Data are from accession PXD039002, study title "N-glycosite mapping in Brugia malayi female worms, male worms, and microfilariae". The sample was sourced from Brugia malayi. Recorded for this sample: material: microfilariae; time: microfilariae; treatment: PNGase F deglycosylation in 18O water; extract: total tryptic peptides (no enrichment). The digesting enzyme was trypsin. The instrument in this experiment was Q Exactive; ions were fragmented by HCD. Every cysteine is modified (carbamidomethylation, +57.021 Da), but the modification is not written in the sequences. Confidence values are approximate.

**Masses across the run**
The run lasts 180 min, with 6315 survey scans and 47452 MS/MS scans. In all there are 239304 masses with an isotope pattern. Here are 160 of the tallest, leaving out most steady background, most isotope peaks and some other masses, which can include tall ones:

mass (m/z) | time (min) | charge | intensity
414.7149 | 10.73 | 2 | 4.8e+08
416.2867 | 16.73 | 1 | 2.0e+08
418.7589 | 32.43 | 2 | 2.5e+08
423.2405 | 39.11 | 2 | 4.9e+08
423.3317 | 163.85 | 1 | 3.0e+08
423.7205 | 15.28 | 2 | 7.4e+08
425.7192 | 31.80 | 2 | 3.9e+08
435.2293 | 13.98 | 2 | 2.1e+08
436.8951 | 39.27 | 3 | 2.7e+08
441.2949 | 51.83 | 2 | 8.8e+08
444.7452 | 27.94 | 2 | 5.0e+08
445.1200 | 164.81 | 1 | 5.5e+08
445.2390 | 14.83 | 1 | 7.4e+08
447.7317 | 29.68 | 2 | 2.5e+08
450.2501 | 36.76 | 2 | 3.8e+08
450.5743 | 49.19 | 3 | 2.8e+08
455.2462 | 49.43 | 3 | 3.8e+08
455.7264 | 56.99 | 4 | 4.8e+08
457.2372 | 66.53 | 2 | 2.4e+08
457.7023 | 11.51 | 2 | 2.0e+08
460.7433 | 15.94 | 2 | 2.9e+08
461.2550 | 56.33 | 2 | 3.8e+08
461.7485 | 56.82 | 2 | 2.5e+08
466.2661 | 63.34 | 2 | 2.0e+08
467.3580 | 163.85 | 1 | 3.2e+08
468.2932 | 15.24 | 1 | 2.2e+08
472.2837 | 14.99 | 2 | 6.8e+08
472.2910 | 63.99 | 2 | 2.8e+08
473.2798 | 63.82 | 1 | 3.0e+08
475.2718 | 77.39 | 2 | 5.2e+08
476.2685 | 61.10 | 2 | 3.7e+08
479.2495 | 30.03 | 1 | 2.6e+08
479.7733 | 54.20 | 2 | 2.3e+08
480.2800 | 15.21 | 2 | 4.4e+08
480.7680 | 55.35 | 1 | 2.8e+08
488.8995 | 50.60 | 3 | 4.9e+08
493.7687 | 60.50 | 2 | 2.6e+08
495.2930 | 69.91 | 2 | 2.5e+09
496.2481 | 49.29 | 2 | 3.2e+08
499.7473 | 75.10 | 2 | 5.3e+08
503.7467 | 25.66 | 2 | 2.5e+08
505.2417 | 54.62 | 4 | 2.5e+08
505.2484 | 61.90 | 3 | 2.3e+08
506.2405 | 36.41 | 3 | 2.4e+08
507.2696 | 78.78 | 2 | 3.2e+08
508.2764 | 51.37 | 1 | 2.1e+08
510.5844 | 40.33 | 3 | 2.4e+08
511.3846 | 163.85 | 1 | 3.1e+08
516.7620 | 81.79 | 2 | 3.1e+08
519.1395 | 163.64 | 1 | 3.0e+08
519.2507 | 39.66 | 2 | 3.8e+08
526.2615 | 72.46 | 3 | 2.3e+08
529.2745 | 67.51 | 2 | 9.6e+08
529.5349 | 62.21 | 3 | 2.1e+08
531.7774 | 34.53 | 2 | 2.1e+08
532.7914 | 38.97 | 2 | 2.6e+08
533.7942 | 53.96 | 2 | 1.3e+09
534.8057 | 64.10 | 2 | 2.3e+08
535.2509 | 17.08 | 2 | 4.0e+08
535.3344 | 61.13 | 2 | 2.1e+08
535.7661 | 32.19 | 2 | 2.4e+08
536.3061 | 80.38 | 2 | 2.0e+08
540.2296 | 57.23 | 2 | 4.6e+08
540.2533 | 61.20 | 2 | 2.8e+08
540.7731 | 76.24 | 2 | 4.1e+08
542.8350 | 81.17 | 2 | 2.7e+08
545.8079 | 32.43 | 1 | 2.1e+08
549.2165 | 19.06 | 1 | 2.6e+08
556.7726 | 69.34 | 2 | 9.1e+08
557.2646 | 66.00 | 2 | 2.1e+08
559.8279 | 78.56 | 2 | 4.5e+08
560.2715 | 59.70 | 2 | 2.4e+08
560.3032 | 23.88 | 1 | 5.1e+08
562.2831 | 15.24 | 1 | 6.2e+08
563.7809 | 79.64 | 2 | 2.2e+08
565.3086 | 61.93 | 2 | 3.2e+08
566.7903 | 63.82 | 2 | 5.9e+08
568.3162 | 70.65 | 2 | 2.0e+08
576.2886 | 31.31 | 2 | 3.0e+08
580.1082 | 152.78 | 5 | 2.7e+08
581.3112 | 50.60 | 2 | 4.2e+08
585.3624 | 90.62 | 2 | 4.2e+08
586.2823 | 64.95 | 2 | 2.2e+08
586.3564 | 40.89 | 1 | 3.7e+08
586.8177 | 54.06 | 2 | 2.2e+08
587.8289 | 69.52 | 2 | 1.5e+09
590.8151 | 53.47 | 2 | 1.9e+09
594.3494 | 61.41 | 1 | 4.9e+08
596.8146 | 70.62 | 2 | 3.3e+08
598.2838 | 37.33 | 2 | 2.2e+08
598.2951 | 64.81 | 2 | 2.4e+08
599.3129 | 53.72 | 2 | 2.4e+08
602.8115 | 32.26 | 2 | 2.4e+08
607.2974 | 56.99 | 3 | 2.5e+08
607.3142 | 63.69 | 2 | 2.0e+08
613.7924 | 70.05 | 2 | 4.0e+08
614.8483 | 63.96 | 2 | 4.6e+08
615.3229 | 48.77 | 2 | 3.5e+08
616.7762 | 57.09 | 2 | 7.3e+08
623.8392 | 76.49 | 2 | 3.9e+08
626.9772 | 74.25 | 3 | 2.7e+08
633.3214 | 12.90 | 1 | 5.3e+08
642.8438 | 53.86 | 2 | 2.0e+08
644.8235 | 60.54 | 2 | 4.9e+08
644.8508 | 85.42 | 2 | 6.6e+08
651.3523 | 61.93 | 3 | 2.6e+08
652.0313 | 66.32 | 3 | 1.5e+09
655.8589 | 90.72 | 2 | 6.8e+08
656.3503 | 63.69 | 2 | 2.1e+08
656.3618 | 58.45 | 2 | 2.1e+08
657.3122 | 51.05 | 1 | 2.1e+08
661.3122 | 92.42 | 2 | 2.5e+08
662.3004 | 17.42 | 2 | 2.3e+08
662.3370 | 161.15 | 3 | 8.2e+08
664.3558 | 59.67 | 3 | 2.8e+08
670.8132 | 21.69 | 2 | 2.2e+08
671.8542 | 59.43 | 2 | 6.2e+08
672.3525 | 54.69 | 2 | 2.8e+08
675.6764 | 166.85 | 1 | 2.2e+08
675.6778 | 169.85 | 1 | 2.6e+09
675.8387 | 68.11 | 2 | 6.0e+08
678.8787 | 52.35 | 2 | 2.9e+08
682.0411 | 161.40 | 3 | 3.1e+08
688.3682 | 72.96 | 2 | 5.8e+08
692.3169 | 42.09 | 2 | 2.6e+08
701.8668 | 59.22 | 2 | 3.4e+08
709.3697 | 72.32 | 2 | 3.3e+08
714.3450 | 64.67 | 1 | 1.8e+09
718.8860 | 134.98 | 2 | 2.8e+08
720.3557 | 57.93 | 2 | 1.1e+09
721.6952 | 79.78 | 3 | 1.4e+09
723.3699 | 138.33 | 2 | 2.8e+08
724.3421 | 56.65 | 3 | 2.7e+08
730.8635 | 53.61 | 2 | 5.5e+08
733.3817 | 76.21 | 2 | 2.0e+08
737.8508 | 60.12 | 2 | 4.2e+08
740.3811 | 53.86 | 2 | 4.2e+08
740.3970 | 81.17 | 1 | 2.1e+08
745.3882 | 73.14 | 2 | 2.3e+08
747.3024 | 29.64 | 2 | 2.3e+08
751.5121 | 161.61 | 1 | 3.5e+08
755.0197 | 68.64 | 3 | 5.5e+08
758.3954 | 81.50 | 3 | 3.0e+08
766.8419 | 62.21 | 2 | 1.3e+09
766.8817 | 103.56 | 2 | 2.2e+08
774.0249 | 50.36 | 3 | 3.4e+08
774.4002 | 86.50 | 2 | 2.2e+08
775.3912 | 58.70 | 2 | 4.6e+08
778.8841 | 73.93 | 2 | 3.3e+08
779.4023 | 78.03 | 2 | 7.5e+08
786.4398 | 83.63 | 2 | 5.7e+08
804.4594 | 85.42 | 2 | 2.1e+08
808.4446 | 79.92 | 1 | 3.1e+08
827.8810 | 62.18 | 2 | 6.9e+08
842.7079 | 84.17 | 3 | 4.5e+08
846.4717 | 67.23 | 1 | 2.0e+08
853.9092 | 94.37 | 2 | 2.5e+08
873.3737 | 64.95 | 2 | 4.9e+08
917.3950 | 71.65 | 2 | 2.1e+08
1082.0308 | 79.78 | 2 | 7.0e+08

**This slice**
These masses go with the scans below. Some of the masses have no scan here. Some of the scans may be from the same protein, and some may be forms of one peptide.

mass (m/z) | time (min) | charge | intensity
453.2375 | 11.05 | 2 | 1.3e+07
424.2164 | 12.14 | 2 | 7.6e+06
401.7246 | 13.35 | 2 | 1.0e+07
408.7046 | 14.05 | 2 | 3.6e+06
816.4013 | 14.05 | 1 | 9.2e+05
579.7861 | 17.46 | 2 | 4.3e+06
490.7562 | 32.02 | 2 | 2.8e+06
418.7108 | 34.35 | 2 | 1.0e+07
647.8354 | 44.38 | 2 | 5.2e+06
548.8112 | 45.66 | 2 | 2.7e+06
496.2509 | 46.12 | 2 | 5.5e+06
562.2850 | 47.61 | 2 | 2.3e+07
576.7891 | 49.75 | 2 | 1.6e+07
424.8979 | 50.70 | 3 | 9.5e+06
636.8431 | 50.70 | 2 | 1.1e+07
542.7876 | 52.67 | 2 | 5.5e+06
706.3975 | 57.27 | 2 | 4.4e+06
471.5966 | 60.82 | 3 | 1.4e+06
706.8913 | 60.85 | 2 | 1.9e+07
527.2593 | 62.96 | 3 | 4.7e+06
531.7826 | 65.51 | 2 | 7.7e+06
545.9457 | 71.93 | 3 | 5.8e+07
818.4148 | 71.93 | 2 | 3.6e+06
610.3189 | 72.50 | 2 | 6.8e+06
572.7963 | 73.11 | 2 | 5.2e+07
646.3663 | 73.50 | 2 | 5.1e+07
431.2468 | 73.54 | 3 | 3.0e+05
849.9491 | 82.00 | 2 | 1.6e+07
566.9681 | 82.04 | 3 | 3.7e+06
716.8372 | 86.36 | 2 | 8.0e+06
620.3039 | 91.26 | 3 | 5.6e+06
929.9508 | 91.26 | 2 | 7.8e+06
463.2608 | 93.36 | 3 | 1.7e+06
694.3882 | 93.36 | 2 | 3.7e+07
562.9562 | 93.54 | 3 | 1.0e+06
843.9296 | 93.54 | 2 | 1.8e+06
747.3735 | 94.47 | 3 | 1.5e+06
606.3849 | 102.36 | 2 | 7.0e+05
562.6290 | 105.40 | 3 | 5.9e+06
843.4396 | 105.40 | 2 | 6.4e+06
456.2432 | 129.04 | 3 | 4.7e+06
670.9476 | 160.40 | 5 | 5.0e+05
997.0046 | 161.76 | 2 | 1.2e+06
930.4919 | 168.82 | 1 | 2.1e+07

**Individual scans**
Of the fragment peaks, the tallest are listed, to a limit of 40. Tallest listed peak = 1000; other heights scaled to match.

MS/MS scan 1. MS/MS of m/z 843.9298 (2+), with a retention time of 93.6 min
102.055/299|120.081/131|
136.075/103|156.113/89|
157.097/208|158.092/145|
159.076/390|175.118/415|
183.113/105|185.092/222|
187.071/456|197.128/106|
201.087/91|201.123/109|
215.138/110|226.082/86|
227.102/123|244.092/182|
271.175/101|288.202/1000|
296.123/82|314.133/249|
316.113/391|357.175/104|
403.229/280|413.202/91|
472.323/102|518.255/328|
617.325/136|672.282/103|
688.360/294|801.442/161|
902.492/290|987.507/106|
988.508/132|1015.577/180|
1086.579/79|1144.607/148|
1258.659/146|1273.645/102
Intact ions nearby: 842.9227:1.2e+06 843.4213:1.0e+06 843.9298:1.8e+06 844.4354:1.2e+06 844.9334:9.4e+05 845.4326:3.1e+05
Labelled peaks:
ion	m/z
y1	175.118
y2	288.202
y3	403.229
y4	518.255
y5	617.325
y6	688.360
y7	801.442
y8	902.492
y9	1015.577
y10	1144.607
y11	1258.659
b2	187.071
b3	316.113
b6	672.282
y1-NH3	158.092
y2-NH3	271.175
a2	159.076
int LT-H2O	197.128
int AE	201.087
int LT	215.138
int NE-H2O	226.082
int NE	244.092
int EIN	357.175
imm. E	102.055
Best hit: DAEINELTIAVN(+0.98)DLR (0.99)

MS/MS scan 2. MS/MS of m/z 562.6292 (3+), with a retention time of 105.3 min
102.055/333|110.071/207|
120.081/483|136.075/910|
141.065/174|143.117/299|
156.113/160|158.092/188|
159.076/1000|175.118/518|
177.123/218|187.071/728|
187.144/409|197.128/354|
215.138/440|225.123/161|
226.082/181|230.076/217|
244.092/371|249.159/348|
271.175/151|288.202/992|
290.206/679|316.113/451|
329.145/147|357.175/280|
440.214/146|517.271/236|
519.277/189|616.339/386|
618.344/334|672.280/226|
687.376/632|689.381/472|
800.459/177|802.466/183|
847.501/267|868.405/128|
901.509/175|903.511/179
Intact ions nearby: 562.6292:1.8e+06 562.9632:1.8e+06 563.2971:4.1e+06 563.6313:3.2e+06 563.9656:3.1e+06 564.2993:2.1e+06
Relative to scan 1, this peptide measures about 0.98 Da lighter. The peaks in common include that scan's b2, b3, b6, y1 and y2. Shifted by that mass: that scan's y4 to 517.271, y5 to 616.339, y6 to 687.376, y7 to 800.459, y8 to 901.509.
Labelled peaks:
ion	m/z
y1	175.118
y2	288.202
y4	517.271
y5	616.339
y6	687.376
y7	800.459
y8	901.509
b2	187.071
b3	316.113
b6	672.280
y1-NH3	158.092
y2-NH3	271.175
b8-H2O	868.405
a2	159.076
int LT-CO	187.144
int LT-H2O	197.128
int LT	215.138
int NE-H2O	226.082
int ND	230.076
int NE	244.092
int VND	329.145
int EIN	357.175
imm. E	102.055
Best hit: DAEINELTIAVNDLR (0.99)

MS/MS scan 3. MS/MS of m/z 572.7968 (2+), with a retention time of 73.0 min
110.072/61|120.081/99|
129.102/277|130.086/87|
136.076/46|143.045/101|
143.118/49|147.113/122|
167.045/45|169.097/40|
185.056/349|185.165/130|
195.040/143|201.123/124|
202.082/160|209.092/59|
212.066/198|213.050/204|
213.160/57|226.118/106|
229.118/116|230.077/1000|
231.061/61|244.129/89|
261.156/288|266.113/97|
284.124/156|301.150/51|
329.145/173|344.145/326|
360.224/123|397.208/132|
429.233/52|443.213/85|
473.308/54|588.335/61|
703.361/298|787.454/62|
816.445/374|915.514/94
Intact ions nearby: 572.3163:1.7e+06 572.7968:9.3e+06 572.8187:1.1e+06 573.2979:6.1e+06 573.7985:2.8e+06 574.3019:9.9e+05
Labelled peaks:
ion	m/z
y1	147.113
y2	261.156
y3	360.224
y4	473.308
y5	588.335
y6	703.361
y7	816.445
y8	915.514
b2	230.077
b3	329.145
y1-H2O	129.102
y1-NH3	130.086
y2-NH3	244.129
b2-H2O	212.066
b2-NH3	213.050
a2	202.082
a3	301.150
int VI-CO	185.165
int ID-CO	201.123
int VI	213.160
int ID	229.118
int DD	231.061
int IDD	344.145
int VIDD	443.213
Best hit: DNVIDDIVNK (0.99)

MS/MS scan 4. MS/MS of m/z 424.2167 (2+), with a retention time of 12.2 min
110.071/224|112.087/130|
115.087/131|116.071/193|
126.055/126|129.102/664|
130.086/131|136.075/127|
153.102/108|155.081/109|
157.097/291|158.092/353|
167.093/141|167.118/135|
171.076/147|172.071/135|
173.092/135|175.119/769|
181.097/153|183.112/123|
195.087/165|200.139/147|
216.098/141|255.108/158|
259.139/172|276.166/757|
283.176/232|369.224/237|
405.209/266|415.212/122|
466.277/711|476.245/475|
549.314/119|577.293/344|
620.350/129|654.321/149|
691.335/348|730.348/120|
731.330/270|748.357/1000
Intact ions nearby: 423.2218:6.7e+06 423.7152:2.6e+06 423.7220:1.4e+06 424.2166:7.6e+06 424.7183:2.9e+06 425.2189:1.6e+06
Labelled peaks:
ion	m/z
y1	175.119
y2	276.166
y3	405.209
y4	476.245
y5	577.293
y6	691.335
y7	748.357
b2	157.097
y1-NH3	158.092
y2-NH3	259.139
y7-H2O	730.348
y7-NH3	731.330
a2	129.102
precursor-H2O++	415.212
int TA-H2O	155.081
int GN	172.071
int TA	173.092
int NT	216.098
imm. R-NH3	112.087
Best hit: VGNTAETR (0.99)

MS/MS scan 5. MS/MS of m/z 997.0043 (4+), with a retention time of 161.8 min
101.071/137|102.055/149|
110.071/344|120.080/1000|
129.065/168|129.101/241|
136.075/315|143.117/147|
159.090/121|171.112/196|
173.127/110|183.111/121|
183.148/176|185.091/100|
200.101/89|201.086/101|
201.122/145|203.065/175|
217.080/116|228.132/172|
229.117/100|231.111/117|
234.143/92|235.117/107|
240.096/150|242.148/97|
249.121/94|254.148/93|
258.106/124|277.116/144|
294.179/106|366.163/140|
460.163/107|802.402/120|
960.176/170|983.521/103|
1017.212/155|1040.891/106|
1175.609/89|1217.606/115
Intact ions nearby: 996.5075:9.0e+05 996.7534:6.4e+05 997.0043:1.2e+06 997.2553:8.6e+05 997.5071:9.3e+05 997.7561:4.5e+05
Labelled peaks: no assignments
Best hit: none found

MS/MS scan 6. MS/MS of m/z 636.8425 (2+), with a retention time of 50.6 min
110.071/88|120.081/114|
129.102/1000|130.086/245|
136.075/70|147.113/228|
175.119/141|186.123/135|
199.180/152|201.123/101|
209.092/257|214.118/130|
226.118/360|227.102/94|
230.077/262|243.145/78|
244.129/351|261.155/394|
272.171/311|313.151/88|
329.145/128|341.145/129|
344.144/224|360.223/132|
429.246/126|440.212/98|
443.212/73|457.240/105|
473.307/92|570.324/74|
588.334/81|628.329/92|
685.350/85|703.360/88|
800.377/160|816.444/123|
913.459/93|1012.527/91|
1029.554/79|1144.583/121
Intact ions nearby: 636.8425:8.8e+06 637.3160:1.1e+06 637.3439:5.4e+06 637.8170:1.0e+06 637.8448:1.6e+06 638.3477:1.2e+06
Against scan 3, this peptide measures about 128.09 Da heavier. Recurring here: that scan's y1, y2, y3, y4, y5, y6 and y7. Shifted by that mass: scan 3's b3 to 457.240 (b4 here).
Labelled peaks:
ion	m/z
y1	147.113
y2	261.155
y3	360.223
y4	473.307
y5	588.334
y6	703.360
y7	816.444
y9	1029.554
y10	1144.583
b2	244.129
b4	457.240
b5	570.324
b6	685.350
b7	800.377
b8	913.459
b9	1012.527
y1-H2O	129.102
y1-NH3	130.086
y2-H2O	243.145
b2-H2O	226.118
b2-NH3	227.102
b3-NH3	341.145
b4-NH3	440.212
a4	429.246
precursor-NH3++	628.329
int NV-CO	186.123
int NV	214.118
int DN	230.077
int DNV	329.145
int IDD	344.144
int VIDD	443.212
Best hit: KDNVIDDIVNK (0.99)

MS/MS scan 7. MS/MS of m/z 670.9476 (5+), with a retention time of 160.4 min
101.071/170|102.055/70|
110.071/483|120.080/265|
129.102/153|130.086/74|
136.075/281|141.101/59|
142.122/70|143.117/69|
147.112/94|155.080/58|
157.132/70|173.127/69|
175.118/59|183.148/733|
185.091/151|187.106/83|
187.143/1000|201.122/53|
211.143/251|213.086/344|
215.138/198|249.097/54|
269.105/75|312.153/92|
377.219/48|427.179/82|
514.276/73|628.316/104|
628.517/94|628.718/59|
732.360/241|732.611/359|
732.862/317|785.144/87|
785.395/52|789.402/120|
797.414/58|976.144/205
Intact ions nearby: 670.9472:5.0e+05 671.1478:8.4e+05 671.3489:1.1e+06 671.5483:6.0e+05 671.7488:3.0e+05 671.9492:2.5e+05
Labelled peaks:
ion	m/z
y1	147.112
y3	377.219
y4	514.276
y6	789.402
y25+++	976.144
b2	215.138
y1-H2O	129.102
y1-NH3	130.086
a2	187.143
int SI-CO	173.127
int IP-CO	183.148
int PD-CO	185.091
int SI	201.122
int IP	211.143
int PD	213.086
int HM	269.105
int PDV	312.153
int PDVD	427.179
imm. Q	101.071
imm. E	102.055
imm. H	110.071
imm. F	120.080
imm. Y	136.075
Best hit: TIPLPDVDSIEDHGKLEAIYNQLFQHMVK (0.60); or none of these (0.40)

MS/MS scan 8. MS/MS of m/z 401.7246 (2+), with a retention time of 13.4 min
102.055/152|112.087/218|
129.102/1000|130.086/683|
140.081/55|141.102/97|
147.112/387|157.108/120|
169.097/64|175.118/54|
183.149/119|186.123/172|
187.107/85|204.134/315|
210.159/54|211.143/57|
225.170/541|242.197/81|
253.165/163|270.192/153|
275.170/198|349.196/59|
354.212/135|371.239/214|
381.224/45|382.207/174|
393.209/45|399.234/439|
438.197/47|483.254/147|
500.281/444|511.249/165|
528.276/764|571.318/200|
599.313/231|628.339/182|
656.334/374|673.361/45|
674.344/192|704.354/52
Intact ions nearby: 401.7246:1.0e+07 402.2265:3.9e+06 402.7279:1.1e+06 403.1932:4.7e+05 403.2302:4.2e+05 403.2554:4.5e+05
Labelled peaks:
ion	m/z
y1	147.112
y2	204.134
y3	275.170
b2	270.192
b3	399.234
b4	528.276
b5	599.313
b6	656.334
y1-H2O	129.102
y1-NH3	130.086
y2-H2O	186.123
y2-NH3	187.107
b2-NH3	253.165
b3-H2O	381.224
b3-NH3	382.207
b4-NH3	511.249
a2	242.197
a3	371.239
a4	500.281
a5	571.318
a6	628.339
precursor-NH3++	393.209
imm. E	102.055
imm. R-NH3	112.087
Best hit: RLEEAGK (0.99)

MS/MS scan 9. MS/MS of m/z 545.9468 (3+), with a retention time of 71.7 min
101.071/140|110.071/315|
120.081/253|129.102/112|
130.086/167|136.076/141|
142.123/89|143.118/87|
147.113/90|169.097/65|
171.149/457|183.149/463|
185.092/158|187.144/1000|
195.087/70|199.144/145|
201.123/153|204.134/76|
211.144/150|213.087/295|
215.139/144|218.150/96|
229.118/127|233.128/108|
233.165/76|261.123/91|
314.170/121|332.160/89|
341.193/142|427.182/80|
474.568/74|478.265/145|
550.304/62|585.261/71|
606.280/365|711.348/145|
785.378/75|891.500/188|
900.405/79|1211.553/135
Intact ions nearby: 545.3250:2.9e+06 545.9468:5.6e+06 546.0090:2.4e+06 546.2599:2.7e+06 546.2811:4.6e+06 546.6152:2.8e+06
Labelled peaks:
ion	m/z
y1	147.113
y2	204.134
y3	341.193
y5	585.261
y7	785.378
y8	900.405
y11	1211.553
y11++	606.280
y13++	711.348
y13+++	474.568
b2	215.139
y1-H2O	129.102
y1-NH3	130.086
a2	187.144
int IP-CO	183.149
int PD-CO	185.092
int HG	195.087
int SI	201.123
int IP	211.144
int PD	213.087
int PDVD	427.182
imm. H	110.071
Best hit: TIPLPDVDSIEDHGK (0.99)

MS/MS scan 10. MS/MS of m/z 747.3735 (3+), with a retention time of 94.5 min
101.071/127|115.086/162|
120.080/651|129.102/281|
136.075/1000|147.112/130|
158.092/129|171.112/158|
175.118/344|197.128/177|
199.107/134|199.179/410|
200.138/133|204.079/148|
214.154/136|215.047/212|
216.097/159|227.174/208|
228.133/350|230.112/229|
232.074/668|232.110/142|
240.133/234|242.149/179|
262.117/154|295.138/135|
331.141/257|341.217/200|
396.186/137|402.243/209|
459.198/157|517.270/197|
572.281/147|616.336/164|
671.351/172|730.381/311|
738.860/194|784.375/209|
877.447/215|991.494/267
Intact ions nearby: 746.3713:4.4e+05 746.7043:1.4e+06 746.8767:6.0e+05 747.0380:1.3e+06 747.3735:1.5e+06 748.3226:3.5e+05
Labelled peaks:
ion	m/z
y1	175.118
y3	402.243
y4	517.270
y5	616.336
y6	730.381
y7	877.447
y8	991.494
y13++	784.375
b2	232.074
b3	331.141
b4	459.198
b5	572.281
b6	671.351
y1-NH3	158.092
a2	204.079
int PT-CO	171.112
int VP	197.128
int PT	199.107
int VQ-CO	200.138
int QI-CO	214.154
int TN	216.097
int VQ	228.133
int QI	242.149
int NF	262.117
int VQI	341.217
imm. Q	101.071
imm. F	120.080
imm. Y	136.075
Best hit: ACVQIVPTNTYNFNVDNIR picked at isotope +2 (0.99)

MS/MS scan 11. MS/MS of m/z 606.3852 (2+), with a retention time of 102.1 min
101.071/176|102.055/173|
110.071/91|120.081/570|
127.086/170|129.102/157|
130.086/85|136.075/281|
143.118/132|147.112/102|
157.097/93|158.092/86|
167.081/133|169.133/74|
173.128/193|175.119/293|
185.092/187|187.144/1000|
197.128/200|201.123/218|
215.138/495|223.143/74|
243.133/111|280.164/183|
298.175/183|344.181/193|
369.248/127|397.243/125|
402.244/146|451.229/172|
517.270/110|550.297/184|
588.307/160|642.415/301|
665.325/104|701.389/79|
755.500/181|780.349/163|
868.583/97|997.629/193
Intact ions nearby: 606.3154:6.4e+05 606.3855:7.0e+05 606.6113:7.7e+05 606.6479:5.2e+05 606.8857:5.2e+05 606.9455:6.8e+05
Labelled peaks:
ion	m/z
y1	147.112
y6	642.415
y7	755.500
y8	868.583
y9	997.629
b2	215.138
b3	344.181
y1-H2O	129.102
y1-NH3	130.086
y7-H2O++	369.248
b2-H2O	197.128
a2	187.144
int LPS-H2O	280.164
int LPS	298.175
int PSLV	397.243
imm. E	102.055
Best hit: TLEILPSLVVK (0.99)

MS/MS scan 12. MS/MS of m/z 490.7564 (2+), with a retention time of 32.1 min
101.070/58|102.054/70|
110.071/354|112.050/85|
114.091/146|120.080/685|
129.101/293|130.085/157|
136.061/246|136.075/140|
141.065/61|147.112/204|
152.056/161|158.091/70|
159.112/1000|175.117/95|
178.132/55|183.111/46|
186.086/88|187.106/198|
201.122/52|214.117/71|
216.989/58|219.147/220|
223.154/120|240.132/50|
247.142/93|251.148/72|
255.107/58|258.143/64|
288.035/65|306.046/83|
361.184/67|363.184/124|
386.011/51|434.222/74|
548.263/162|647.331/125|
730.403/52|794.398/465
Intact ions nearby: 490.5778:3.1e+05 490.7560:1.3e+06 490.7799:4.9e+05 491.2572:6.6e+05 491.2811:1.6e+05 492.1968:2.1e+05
Labelled peaks:
ion	m/z
y1	147.112
y3	363.184
y4	434.222
y5	548.263
y6	647.331
y7	794.398
b2	187.106
y1-H2O	129.101
y1-NH3	130.085
y2-H2O	258.143
a2	159.112
int NA-CO	158.091
int NA	186.086
int VN	214.117
int VF-CO	219.147
int VF	247.142
int FVN	361.184
imm. E	102.054
imm. F	120.080
Best hit: SVFVNASEK (0.99)

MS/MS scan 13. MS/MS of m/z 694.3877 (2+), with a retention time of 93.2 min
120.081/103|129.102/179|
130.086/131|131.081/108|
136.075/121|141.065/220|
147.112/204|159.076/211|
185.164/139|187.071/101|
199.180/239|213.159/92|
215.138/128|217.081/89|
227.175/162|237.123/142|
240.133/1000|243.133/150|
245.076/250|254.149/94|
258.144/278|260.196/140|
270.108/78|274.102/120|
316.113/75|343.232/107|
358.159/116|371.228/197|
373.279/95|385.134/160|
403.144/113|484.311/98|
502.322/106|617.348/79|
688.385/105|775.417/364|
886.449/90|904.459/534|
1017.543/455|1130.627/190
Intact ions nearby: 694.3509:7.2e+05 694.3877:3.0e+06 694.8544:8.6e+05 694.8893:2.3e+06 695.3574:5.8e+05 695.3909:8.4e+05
Labelled peaks:
ion	m/z
y1	147.112
y2	260.196
y3	373.279
y4	502.322
y5	617.348
y6	688.385
y7	775.417
y8	904.459
y9	1017.543
y10	1130.627
b2	159.076
b3	258.144
b4	371.228
b5	484.311
b9	886.449
y1-H2O	129.102
y1-NH3	130.086
b2-H2O	141.065
b3-H2O	240.133
a2	131.081
a4	343.232
int VL-CO	185.164
int AD	187.071
int LL-CO	199.180
int VL	213.159
int LE-CO	215.138
int ES	217.081
int LL	227.175
int LE	243.133
int DE	245.076
int SAD	274.102
int ADE	316.113
int DEL	358.159
int ESAD	403.144
Best hit: GTVLLESADELLK (0.99)

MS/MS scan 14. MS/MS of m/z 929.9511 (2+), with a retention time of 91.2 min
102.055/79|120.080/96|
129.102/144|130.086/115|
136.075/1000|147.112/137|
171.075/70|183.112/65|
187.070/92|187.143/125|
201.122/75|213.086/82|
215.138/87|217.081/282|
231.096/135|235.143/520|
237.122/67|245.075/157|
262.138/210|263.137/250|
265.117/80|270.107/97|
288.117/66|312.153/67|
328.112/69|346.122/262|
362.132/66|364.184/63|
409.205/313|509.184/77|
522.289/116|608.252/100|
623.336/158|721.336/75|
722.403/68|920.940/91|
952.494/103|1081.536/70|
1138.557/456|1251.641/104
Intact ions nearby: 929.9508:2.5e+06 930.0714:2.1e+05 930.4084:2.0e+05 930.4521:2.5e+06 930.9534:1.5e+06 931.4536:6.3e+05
Labelled peaks:
ion	m/z
y1	147.112
y2	262.138
y3	409.205
y4	522.289
y5	623.336
y6	722.403
y8	952.494
y9	1081.536
y10	1138.557
y11	1251.641
b2	263.137
b3	364.184
b5	608.252
b6	721.336
y1-H2O	129.102
y1-NH3	130.086
a2	235.143
precursor-H2O++	920.940
int VT-H2O	183.112
int GE	187.070
int TI-CO	187.143
int VT	201.122
int ET-H2O	213.086
int TI	215.138
int TD	217.081
int ET	231.096
int YT-CO	237.122
int DE	245.075
int YT	265.117
int GET-H2O	270.107
int GET	288.117
int TDE-H2O	328.112
int TDE	346.122
int YTDE	509.184
imm. E	102.055
imm. F	120.080
imm. Y	136.075
Best hit: VYTDEIGETEVTIFDK (0.99)

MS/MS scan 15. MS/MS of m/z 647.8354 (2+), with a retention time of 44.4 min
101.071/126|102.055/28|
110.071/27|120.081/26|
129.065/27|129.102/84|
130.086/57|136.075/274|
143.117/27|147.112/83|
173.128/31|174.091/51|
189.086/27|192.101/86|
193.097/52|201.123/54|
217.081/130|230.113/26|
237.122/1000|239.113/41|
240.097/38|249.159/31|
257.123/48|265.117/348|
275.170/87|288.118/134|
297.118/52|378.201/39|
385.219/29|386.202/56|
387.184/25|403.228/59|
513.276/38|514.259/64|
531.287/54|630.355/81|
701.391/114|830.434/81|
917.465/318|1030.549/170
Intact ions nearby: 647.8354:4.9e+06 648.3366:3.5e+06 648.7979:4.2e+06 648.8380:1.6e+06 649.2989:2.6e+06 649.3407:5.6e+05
Labelled peaks:
ion	m/z
y1	147.112
y3	275.170
y4	403.228
y5	531.287
y6	630.355
y7	701.391
y8	830.434
y9	917.465
y10	1030.549
b2	265.117
b3	378.201
y1-H2O	129.102
y1-NH3	130.086
y2-NH3	201.123
y4-H2O	385.219
y4-NH3	386.202
y5-NH3	514.259
a2	237.122
int GA	129.065
int SE-CO	189.086
int SE	217.081
int QQ	257.123
int SEA	288.118
int SEAV	387.184
imm. Q	101.071
imm. E	102.055
imm. Y	136.075
Best hit: TYISEAVQQGAK (0.99)

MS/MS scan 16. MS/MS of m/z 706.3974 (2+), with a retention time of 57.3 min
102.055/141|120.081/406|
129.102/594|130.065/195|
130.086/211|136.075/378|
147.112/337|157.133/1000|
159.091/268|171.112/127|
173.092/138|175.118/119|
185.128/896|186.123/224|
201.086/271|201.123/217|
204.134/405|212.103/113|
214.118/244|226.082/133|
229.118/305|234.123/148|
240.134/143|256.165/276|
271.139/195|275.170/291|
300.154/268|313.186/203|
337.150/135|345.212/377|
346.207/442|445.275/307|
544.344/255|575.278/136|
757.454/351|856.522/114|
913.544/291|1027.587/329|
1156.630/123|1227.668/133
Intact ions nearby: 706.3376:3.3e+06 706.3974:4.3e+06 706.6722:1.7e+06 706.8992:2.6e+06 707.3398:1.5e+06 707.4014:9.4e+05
Labelled peaks:
ion	m/z
y1	147.112
y2	204.134
y3	275.170
y4	346.207
y5	445.275
y6	544.344
y8	757.454
y9	856.522
y10	913.544
y11	1027.587
y12	1156.630
y13	1227.668
b2	185.128
b3	256.165
y1-H2O	129.102
y1-NH3	130.086
y2-H2O	186.123
a2	157.133
int VA	171.112
int AE-CO	173.092
int AE	201.086
int VN	214.118
int NGV	271.139
int VNV	313.186
imm. E	102.055
Best hit: ALAENGVNVVVAAGK (0.99)

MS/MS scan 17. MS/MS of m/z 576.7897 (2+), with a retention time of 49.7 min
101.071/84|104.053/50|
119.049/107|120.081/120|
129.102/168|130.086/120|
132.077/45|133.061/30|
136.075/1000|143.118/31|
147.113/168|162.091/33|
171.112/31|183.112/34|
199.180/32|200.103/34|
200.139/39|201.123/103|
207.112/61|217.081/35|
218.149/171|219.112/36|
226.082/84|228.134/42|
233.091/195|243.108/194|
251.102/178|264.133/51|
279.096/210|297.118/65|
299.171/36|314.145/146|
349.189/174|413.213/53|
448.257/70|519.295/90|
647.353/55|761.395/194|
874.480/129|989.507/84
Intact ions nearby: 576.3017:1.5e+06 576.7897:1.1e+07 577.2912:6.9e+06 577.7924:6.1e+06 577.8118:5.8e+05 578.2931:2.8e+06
Labelled peaks:
ion	m/z
y1	147.113
y2	218.149
y3	349.189
y4	448.257
y5	519.295
y6	647.353
y7	761.395
y8	874.480
y9	989.507
b2	279.096
y1-H2O	129.102
y1-NH3	130.086
y2-H2O	200.139
y2-NH3	201.123
a2	251.102
int AV-CO	143.118
int AV	171.112
int QA	200.103
int IN	228.134
int NQ	243.108
int QAV	299.171
int NQA	314.145
int NQAV	413.213
imm. Q	101.071
imm. M	104.053
imm. Y	136.075
Best hit: YDINQAVMAK (0.99)

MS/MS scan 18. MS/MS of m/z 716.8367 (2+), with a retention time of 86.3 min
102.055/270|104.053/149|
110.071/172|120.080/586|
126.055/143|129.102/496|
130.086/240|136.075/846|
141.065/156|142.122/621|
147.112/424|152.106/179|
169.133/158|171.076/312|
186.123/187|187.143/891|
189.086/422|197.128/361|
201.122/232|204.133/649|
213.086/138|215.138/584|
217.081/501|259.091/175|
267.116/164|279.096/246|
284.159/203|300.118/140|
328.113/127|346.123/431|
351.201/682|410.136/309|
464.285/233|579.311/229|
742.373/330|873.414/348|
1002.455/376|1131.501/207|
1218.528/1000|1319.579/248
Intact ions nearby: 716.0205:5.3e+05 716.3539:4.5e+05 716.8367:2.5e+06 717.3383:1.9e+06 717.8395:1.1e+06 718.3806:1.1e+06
Labelled peaks:
ion	m/z
y1	147.112
y2	204.133
y3	351.201
y4	464.285
y5	579.311
y6	742.373
y7	873.414
y8	1002.455
y9	1131.501
y10	1218.528
y11	1319.579
b2	215.138
y1-H2O	129.102
y1-NH3	130.086
y2-H2O	186.123
b2-H2O	197.128
b3-H2O	284.159
a2	187.143
int TS-H2O	171.076
int TS	189.086
int SE	217.081
int EE	259.091
int YD	279.096
int SEE-H2O	328.113
int SEE	346.123
int MYD	410.136
imm. E	102.055
imm. M	104.053
imm. F	120.080
imm. Y	136.075
Best hit: ITSEEMYDIFGK (0.99)

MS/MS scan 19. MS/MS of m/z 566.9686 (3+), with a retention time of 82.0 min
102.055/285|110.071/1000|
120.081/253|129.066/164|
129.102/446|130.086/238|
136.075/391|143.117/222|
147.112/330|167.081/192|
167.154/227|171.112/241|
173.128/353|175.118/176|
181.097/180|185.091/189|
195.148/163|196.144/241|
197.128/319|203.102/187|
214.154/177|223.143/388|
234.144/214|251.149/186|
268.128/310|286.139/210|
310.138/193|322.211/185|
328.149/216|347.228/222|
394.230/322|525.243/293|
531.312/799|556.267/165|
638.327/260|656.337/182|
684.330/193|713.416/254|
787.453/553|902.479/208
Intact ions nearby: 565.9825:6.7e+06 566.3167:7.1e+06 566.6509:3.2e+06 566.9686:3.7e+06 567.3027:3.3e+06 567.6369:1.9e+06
Labelled peaks:
ion	m/z
y1	147.112
y2	234.144
y3	347.228
y7	787.453
y7++	394.230
y8	902.479
b5	556.267
b7	684.330
y1-H2O	129.102
y1-NH3	130.086
a2	214.154
a7	656.337
int GLD	286.139
int PTE-H2O	310.138
int PTE	328.149
imm. E	102.055
Best hit: QIAENAGLDPTEILSK (0.90)

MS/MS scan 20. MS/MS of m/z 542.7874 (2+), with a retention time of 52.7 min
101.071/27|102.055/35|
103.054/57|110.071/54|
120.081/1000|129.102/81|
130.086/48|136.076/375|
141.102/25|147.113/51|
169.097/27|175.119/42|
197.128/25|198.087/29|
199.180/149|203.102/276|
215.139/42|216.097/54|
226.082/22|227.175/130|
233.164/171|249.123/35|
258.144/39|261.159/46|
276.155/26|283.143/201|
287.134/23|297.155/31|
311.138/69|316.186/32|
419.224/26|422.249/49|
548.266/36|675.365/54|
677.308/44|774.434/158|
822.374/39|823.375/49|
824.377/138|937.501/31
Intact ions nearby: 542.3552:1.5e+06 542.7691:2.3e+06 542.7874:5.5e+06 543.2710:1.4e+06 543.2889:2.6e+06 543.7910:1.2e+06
Labelled peaks:
ion	m/z
y1	147.113
y2	276.155
y6	675.365
y7	774.434
y8	937.501
b2	311.138
y1-H2O	129.102
y1-NH3	130.086
y2-H2O	258.144
a2	283.143
int NT-H2O	198.087
int NT	216.097
int NTA	287.134
imm. E	102.055
imm. F	120.081
imm. Y	136.076
Best hit: FYVNTALEK (0.99)

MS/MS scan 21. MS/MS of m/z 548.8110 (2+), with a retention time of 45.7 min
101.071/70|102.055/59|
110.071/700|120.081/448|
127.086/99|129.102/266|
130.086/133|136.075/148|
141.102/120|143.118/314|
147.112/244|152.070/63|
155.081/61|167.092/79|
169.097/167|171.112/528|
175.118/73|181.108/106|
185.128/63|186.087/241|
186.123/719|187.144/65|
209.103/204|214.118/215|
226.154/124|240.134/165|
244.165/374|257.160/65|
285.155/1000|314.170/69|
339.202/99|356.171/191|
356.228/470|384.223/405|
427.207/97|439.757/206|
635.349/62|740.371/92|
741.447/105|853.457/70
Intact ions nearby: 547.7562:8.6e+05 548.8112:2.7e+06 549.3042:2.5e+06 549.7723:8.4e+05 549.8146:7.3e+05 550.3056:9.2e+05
Labelled peaks:
ion	m/z
y1	147.112
y2	244.165
y7	741.447
y8++	439.757
b3	356.171
b4	427.207
b7	740.371
b8	853.457
y1-H2O	129.102
y1-NH3	130.086
y2-H2O	226.154
int ALE	314.170
imm. E	102.055
imm. H	110.071
imm. F	120.081
Best hit: FAHALEALPK (0.99)

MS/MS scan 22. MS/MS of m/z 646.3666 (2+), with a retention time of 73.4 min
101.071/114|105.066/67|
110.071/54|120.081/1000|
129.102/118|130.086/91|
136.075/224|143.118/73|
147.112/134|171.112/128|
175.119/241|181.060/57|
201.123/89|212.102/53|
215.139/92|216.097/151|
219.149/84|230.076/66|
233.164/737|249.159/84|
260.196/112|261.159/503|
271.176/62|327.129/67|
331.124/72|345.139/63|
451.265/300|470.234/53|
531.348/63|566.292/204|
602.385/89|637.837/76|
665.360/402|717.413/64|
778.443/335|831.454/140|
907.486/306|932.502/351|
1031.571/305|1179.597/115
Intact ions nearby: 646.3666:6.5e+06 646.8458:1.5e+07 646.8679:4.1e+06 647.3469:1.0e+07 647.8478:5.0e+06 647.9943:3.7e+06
Labelled peaks:
ion	m/z
y1	147.112
y2	260.196
y5	531.348
y6	602.385
y7	717.413
y8	831.454
y9	932.502
y10	1031.571
b2	261.159
y1-H2O	129.102
y1-NH3	130.086
a2	233.164
int VT	201.123
int TI	215.139
int TN	216.097
int ND	230.076
int TND	331.124
int DAGT	345.139
imm. F	120.081
Best hit: LFVTNDAGTILK (0.99)
Likely also present: LGSQEIVDYIR (2+), giving b2 171.112, y1 175.119, y3 451.265, y4 566.292, y5 665.360, y6 778.443, y7 907.486, y10 1179.597

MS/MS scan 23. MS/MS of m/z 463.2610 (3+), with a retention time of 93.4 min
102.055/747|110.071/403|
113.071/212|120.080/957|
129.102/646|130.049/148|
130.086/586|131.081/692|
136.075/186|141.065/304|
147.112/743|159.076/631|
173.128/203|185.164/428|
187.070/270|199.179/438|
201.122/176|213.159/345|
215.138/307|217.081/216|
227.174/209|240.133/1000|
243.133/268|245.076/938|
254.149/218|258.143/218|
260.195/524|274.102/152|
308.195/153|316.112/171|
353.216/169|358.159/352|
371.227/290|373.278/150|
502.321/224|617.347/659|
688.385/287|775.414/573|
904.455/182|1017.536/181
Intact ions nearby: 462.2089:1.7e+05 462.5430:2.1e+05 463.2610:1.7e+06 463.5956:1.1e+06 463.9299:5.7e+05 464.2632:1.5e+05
Same neutral mass as scan 13, in a different charge state and at about the same time. Shared peaks include that scan's y2, y3, y4, y5, y6, y7, y8 and y9.
Labelled peaks:
ion	m/z
y1	147.112
y2	260.195
y3	373.278
y4	502.321
y5	617.347
y6	688.385
y7	775.414
y8	904.455
y9	1017.536
b2	159.076
b3	258.143
b4	371.227
y1-H2O	129.102
y1-NH3	130.086
b2-H2O	141.065
b3-H2O	240.133
b4-H2O	353.216
a2	131.081
int TV-CO	173.128
int VL-CO	185.164
int AD	187.070
int LL-CO	199.179
int TV	201.122
int VL	213.159
int LE-CO	215.138
int ES	217.081
int LL	227.174
int LE	243.133
int DE	245.076
int SAD	274.102
int ADE	316.112
int DEL	358.159
imm. E	102.055
Best hit: GTVLLESADELLK (0.99)

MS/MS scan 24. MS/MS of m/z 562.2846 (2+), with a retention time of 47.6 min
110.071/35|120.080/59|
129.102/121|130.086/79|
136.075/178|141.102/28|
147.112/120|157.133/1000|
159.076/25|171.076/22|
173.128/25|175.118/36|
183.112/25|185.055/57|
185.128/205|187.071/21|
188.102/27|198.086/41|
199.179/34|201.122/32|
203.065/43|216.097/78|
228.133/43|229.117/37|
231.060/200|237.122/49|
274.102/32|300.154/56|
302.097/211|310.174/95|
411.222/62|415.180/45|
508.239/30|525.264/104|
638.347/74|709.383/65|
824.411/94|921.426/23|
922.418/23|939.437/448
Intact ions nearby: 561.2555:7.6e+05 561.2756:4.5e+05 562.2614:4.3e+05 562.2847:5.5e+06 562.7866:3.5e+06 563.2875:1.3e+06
Labelled peaks:
ion	m/z
y1	147.112
y2	310.174
y3	411.222
y4	525.264
y5	638.347
y6	709.383
y7	824.411
y8	939.437
b2	185.128
b3	300.154
b4	415.180
y1-H2O	129.102
y1-NH3	130.086
y4-NH3	508.239
y8-H2O	921.426
y8-NH3	922.418
a2	157.133
int DA-CO	159.076
int DA	187.071
int NT-CO	188.102
int NT-H2O	198.086
int ID-CO	201.122
int DD-CO	203.065
int NT	216.097
int IN	228.133
int ID	229.117
int DD	231.060
int DDA	302.097
imm. Y	136.075
Best hit: AIDDAINTYK (0.99)

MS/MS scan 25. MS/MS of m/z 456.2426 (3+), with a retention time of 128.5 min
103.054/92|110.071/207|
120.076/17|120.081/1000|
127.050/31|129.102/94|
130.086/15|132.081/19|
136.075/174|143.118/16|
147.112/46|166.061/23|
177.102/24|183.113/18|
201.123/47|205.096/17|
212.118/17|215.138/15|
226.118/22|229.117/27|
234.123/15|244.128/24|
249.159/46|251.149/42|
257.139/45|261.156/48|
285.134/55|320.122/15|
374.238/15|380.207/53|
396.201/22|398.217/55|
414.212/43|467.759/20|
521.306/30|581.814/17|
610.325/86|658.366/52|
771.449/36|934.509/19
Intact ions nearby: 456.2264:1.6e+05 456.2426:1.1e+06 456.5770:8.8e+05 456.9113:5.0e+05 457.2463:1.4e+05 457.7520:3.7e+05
Labelled peaks:
ion	m/z
y1	147.112
y2	261.156
y3	374.238
y4	521.306
y5	658.366
y6	771.449
y7	934.509
y7++	467.759
y9++	581.814
y10++	610.325
b2	205.096
b3	320.122
y1-H2O	129.102
y1-NH3	130.086
y2-NH3	244.128
a2	177.102
int DL-CO	201.123
int DL	229.117
int IH	251.149
int HF-CO	257.139
int HF	285.134
int IHF	398.217
int YIH	414.212
imm. H	110.071
imm. F	120.081
imm. Y	136.075
Best hit: FGDLYIHFLNK (0.99)

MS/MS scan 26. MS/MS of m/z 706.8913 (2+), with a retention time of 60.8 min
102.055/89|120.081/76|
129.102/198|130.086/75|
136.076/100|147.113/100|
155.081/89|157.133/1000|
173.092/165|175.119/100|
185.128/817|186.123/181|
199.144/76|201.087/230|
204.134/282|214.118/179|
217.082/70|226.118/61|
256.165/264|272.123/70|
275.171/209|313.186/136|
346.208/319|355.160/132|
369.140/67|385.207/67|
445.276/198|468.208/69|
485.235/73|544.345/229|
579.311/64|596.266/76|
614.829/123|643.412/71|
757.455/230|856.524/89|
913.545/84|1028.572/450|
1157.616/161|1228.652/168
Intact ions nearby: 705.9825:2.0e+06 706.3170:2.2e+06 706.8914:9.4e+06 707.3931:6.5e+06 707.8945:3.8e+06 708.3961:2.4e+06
Relative to scan 16, this peptide measures about 0.99 Da heavier. Recurring here: that scan's y2, y3, y4, y5, y6, y8, y9 and y10. Moved by the same mass: scan 16's y11 to 1028.572, y12 to 1157.616, y13 to 1228.652.
Labelled peaks:
ion	m/z
y1	147.113
y2	204.134
y3	275.171
y4	346.208
y5	445.276
y6	544.345
y7	643.412
y8	757.455
y9	856.524
y10	913.545
y11	1028.572
y12	1157.616
y12++	579.311
y13	1228.652
y13++	614.829
b2	185.128
b3	256.165
b4	385.207
y1-H2O	129.102
y1-NH3	130.086
y2-H2O	186.123
a2	157.133
int AE-CO	173.092
int VV	199.144
int AE	201.087
int VN	214.118
int N(+0.98)GV	272.123
int VNV	313.186
imm. E	102.055
Best hit: ALAEN(+0.98)GVNVVVAAGK (0.99)

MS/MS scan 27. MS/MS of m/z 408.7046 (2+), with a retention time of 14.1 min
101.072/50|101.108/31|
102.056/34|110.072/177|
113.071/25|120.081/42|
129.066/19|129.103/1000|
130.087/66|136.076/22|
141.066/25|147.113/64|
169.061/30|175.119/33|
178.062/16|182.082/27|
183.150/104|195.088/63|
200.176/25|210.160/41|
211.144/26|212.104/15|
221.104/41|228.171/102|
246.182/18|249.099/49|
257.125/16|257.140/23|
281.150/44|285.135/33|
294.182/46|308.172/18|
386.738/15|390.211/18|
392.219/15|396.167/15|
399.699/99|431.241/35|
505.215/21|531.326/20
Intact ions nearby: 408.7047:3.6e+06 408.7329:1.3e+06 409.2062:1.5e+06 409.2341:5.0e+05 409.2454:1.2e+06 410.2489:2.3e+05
Labelled peaks:
ion	m/z
y1	147.113
y2	294.182
y3	431.241
y1-H2O	129.103
y1-NH3	130.087
b2-H2O	169.061
b5-H2O	505.215
a1	102.056
precursor-H2O++	399.699
int GAQ	257.125
imm. Q	101.072
imm. K	101.108
imm. H	110.072
imm. F	120.081
Best hit: EGAQHFK (0.98)

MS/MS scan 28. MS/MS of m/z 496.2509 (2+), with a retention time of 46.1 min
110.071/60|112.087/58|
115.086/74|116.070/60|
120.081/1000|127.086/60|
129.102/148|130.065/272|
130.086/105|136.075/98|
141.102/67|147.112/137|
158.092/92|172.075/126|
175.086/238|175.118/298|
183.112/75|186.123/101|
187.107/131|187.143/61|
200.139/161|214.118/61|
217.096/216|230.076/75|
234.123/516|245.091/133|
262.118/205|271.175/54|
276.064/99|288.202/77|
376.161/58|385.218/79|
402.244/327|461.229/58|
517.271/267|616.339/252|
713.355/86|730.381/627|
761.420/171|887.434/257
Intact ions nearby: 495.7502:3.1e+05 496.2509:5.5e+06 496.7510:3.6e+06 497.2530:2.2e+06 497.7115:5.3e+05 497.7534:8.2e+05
Labelled peaks:
ion	m/z
y1	175.118
y2	288.202
y3	402.244
y4	517.271
y5	616.339
y6	730.381
b2	262.118
b3	376.161
y1-NH3	158.092
y2-NH3	271.175
y3-NH3	385.218
y6-NH3	713.355
b2-NH3	245.091
a2	234.123
int NV-CO	186.123
int NV	214.118
int DN	230.076
imm. R-NH3	112.087
imm. F	120.081
Best hit: NFNVDNIR (0.99)

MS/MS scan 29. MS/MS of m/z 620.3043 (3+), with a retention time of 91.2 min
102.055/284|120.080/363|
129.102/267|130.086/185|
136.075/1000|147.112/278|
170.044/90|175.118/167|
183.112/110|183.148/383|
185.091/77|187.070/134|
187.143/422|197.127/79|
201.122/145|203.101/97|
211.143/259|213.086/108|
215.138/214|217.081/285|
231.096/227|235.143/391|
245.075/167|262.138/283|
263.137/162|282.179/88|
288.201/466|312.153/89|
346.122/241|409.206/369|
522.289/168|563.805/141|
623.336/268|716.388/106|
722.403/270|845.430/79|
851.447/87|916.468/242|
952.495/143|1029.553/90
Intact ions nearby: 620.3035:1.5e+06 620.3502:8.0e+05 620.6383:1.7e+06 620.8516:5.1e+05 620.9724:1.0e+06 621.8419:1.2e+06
The same neutral mass as scan 14, in a different charge state and at about the same time. Recurring here: scan 14's b2, y1, y2, y3, y4, y5, y6 and y8.
Labelled peaks:
ion	m/z
y1	147.112
y2	262.138
y3	409.206
y4	522.289
y5	623.336
y6	722.403
y7	851.447
y8	952.495
b2	263.137
y1-H2O	129.102
y1-NH3	130.086
a2	235.143
int VT-H2O	183.112
int GE	187.070
int TI-CO	187.143
int TI-H2O	197.127
int VT	201.122
int ET-CO	203.101
int ET-H2O	213.086
int TI	215.138
int TD	217.081
int ET	231.096
int DE	245.075
int TDE	346.122
imm. E	102.055
imm. F	120.080
imm. Y	136.075
Best hit: VYTDEIGETEVTIFDK (0.99)

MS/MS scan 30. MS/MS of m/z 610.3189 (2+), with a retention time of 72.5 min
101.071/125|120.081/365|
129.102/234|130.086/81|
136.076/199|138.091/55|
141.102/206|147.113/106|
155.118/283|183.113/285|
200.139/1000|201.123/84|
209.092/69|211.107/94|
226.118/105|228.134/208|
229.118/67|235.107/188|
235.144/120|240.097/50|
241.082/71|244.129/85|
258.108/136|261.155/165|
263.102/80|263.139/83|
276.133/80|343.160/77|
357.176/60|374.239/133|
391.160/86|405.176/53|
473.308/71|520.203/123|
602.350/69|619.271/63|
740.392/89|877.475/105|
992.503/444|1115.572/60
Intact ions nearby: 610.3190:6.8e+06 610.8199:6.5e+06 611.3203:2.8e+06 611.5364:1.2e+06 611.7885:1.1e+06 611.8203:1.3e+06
Labelled peaks:
ion	m/z
y1	147.113
y2	261.155
y3	374.239
y4	473.308
y5	602.350
y7	877.475
y8	992.503
b2	228.134
b3	343.160
y1-H2O	129.102
y1-NH3	130.086
y2-NH3	244.129
b2-NH3	211.107
a2	200.139
int ID-CO	201.123
int ID	229.118
int DF-CO	235.107
int QE-H2O	240.097
int QE	258.108
int DF	263.102
int FQ	276.133
int QEV	357.176
int DFQ	391.160
int FQE	405.176
int DFQE	520.203
imm. Q	101.071
imm. F	120.081
Best hit: NIDFQEVLNK (0.99)

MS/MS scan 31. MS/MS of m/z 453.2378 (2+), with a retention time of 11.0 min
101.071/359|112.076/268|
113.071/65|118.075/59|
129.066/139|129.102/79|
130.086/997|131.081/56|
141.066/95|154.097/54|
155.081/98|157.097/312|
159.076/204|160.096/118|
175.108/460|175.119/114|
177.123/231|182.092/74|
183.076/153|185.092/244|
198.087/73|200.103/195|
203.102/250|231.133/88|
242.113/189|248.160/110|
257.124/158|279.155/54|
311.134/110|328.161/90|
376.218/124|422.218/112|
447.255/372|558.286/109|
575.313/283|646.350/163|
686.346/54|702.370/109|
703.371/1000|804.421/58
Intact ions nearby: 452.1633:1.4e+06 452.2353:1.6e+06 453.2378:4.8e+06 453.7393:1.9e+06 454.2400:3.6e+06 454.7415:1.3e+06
Labelled peaks:
ion	m/z
y1	175.119
b2	203.102
b2-H2O	185.092
b3-H2O	242.113
a2	175.108
imm. Q	101.071
Best hit: TTGAQAQAR picked at isotope +2 (0.30); or none of these (0.70)

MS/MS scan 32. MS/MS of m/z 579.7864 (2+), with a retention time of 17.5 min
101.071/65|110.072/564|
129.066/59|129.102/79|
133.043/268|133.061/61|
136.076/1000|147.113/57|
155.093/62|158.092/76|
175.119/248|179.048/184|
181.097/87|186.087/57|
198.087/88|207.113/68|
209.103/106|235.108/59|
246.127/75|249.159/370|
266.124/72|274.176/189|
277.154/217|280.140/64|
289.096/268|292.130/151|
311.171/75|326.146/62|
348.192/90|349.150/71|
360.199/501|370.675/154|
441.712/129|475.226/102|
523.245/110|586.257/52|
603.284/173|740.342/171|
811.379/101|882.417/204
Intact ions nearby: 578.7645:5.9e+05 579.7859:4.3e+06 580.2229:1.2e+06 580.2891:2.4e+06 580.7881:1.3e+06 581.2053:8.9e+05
Labelled peaks:
ion	m/z
y1	175.119
y3	360.199
y4	475.226
y5	603.284
y6	740.342
y6++	370.675
y7	811.379
y8	882.417
y8++	441.712
y9++	523.245
b2	277.154
b3	348.192
y1-NH3	158.092
y5-NH3	586.257
a2	249.159
int GQ	186.087
int YA-CO	207.113
int AH	209.103
int YA	235.108
int HQ	266.124
int AAH	280.140
imm. Q	101.071
imm. H	110.072
imm. Y	136.076
Best hit: IYAAHQDGQR (0.99)

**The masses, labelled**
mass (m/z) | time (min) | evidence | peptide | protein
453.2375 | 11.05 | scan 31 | TTGAQAQAR picked at isotope +2 (only a guess) | bma-cct-8, if the peptide is right
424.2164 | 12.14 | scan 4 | VGNTAETR | bma-sftb-6
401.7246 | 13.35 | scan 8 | RLEEAGK | Bm7540 (A0A0H5SLJ5)
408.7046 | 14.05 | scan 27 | EGAQHFK | bma-cct-8
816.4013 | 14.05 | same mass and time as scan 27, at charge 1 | EGAQHFK | bma-cct-8
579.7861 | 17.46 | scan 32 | IYAAHQDGQR | bma-cct-8
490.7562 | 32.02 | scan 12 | SVFVNASEK | Bma-alh-11
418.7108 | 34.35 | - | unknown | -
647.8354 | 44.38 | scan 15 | TYISEAVQQGAK | Bma-alh-11
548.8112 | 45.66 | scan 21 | FAHALEALPK | bma-cct-8
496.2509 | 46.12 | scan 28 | NFNVDNIR | bma-cct-8
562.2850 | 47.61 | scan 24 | AIDDAINTYK | bma-cct-8
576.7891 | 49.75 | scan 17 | YDINQAVMAK | Bm7540 (A0A0H5SLJ5)
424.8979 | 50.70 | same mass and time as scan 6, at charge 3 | KDNVIDDIVNK | Bm7540 (A0A0H5SLJ5)
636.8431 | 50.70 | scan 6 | KDNVIDDIVNK | Bm7540 (A0A0H5SLJ5)
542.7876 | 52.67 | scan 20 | FYVNTALEK | Bm1_49220
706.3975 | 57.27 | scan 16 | ALAENGVNVVVAAGK | bma-cct-8
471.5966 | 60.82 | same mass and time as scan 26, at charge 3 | ALAEN(+0.98)GVNVVVAAGK | bma-cct-8
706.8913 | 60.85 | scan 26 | ALAEN(+0.98)GVNVVVAAGK | bma-cct-8
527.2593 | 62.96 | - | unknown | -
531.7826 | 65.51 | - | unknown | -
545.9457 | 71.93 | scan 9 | TIPLPDVDSIEDHGK | Bm7540 (A0A0H5SLJ5)
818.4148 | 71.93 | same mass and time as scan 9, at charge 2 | TIPLPDVDSIEDHGK | Bm7540 (A0A0H5SLJ5)
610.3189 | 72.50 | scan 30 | NIDFQEVLNK | Bm1_49220
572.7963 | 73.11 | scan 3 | DNVIDDIVNK | Bm7540 (A0A0H5SLJ5)
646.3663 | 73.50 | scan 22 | LFVTNDAGTILK | bma-cct-8
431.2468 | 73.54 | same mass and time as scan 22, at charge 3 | LFVTNDAGTILK | bma-cct-8
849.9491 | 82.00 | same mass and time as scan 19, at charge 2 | QIAENAGLDPTEILSK | bma-cct-8
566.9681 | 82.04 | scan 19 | QIAENAGLDPTEILSK | bma-cct-8
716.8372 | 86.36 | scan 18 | ITSEEMYDIFGK | bma-sftb-6
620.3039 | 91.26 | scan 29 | VYTDEIGETEVTIFDK | bma-cct-8
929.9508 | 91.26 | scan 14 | VYTDEIGETEVTIFDK | bma-cct-8
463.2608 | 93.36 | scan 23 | GTVLLESADELLK | bma-cct-8
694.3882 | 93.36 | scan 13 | GTVLLESADELLK | bma-cct-8
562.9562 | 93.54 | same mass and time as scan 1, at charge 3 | DAEINELTIAVN(+0.98)DLR | Bm7540 (A0A0H5SLJ5)
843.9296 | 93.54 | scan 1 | DAEINELTIAVN(+0.98)DLR | Bm7540 (A0A0H5SLJ5)
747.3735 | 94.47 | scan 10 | ACVQIVPTNTYNFNVDNIR picked at isotope +2 | bma-cct-8
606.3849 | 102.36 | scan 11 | TLEILPSLVVK | bma-cct-8
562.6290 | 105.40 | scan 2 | DAEINELTIAVNDLR | Bm7540 (A0A0H5SLJ5)
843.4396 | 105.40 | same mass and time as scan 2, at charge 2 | DAEINELTIAVNDLR | Bm7540 (A0A0H5SLJ5)
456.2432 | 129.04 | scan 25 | FGDLYIHFLNK | bma-cct-8
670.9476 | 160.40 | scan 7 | TIPLPDVDSIEDHGKLEAIYNQLFQHMVK (uncertain) | Bm7540 (A0A0H5SLJ5), if the peptide is right
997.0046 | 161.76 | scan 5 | unknown | -
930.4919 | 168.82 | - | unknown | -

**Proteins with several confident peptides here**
- Scans 1, 2, 3, 6, 8, 9 and 17: 6 peptides of Bm7540 (Bm1_35060, A0A0H5SLJ5). These scans cover residues 49-55, 102-116, 136-160 and 200-210 of its 278 residues. Scan 7 may belong here too.
- Scans 4 and 18: 2 peptides of Splicing factor 3B subunit 6 (bma-sftb-6, A0A0J9YA38). These scans cover residues 44-55 and 64-71 of its 153 residues.
- Scans 10, 11, 13, 14, 16, 19, 21, 22, 23, 24, 25, 26, 27, 28, 29 and 32: 13 peptides of T-complex protein 1 subunit theta (bma-cct-8, A0A0J9Y538). These scans cover residues 16-22, 62-73, 138-148, 185-203, 255-267, 282-307, 350-365, 391-400 and 441-476 of its 546 residues. Scan 31 may belong here too.
- Scans 12 and 15: 2 peptides of Aldedh domain-containing protein (Bma-alh-11, A0A4E9F583). These scans cover residues 544-555 and 683-691 of its 697 residues.
- Scans 20 and 30: 2 peptides of RNA-splicing ligase RtcB homolog (Bm1_49220, A8QC60). These scans cover residues 36-44 and 442-451 of its 505 residues.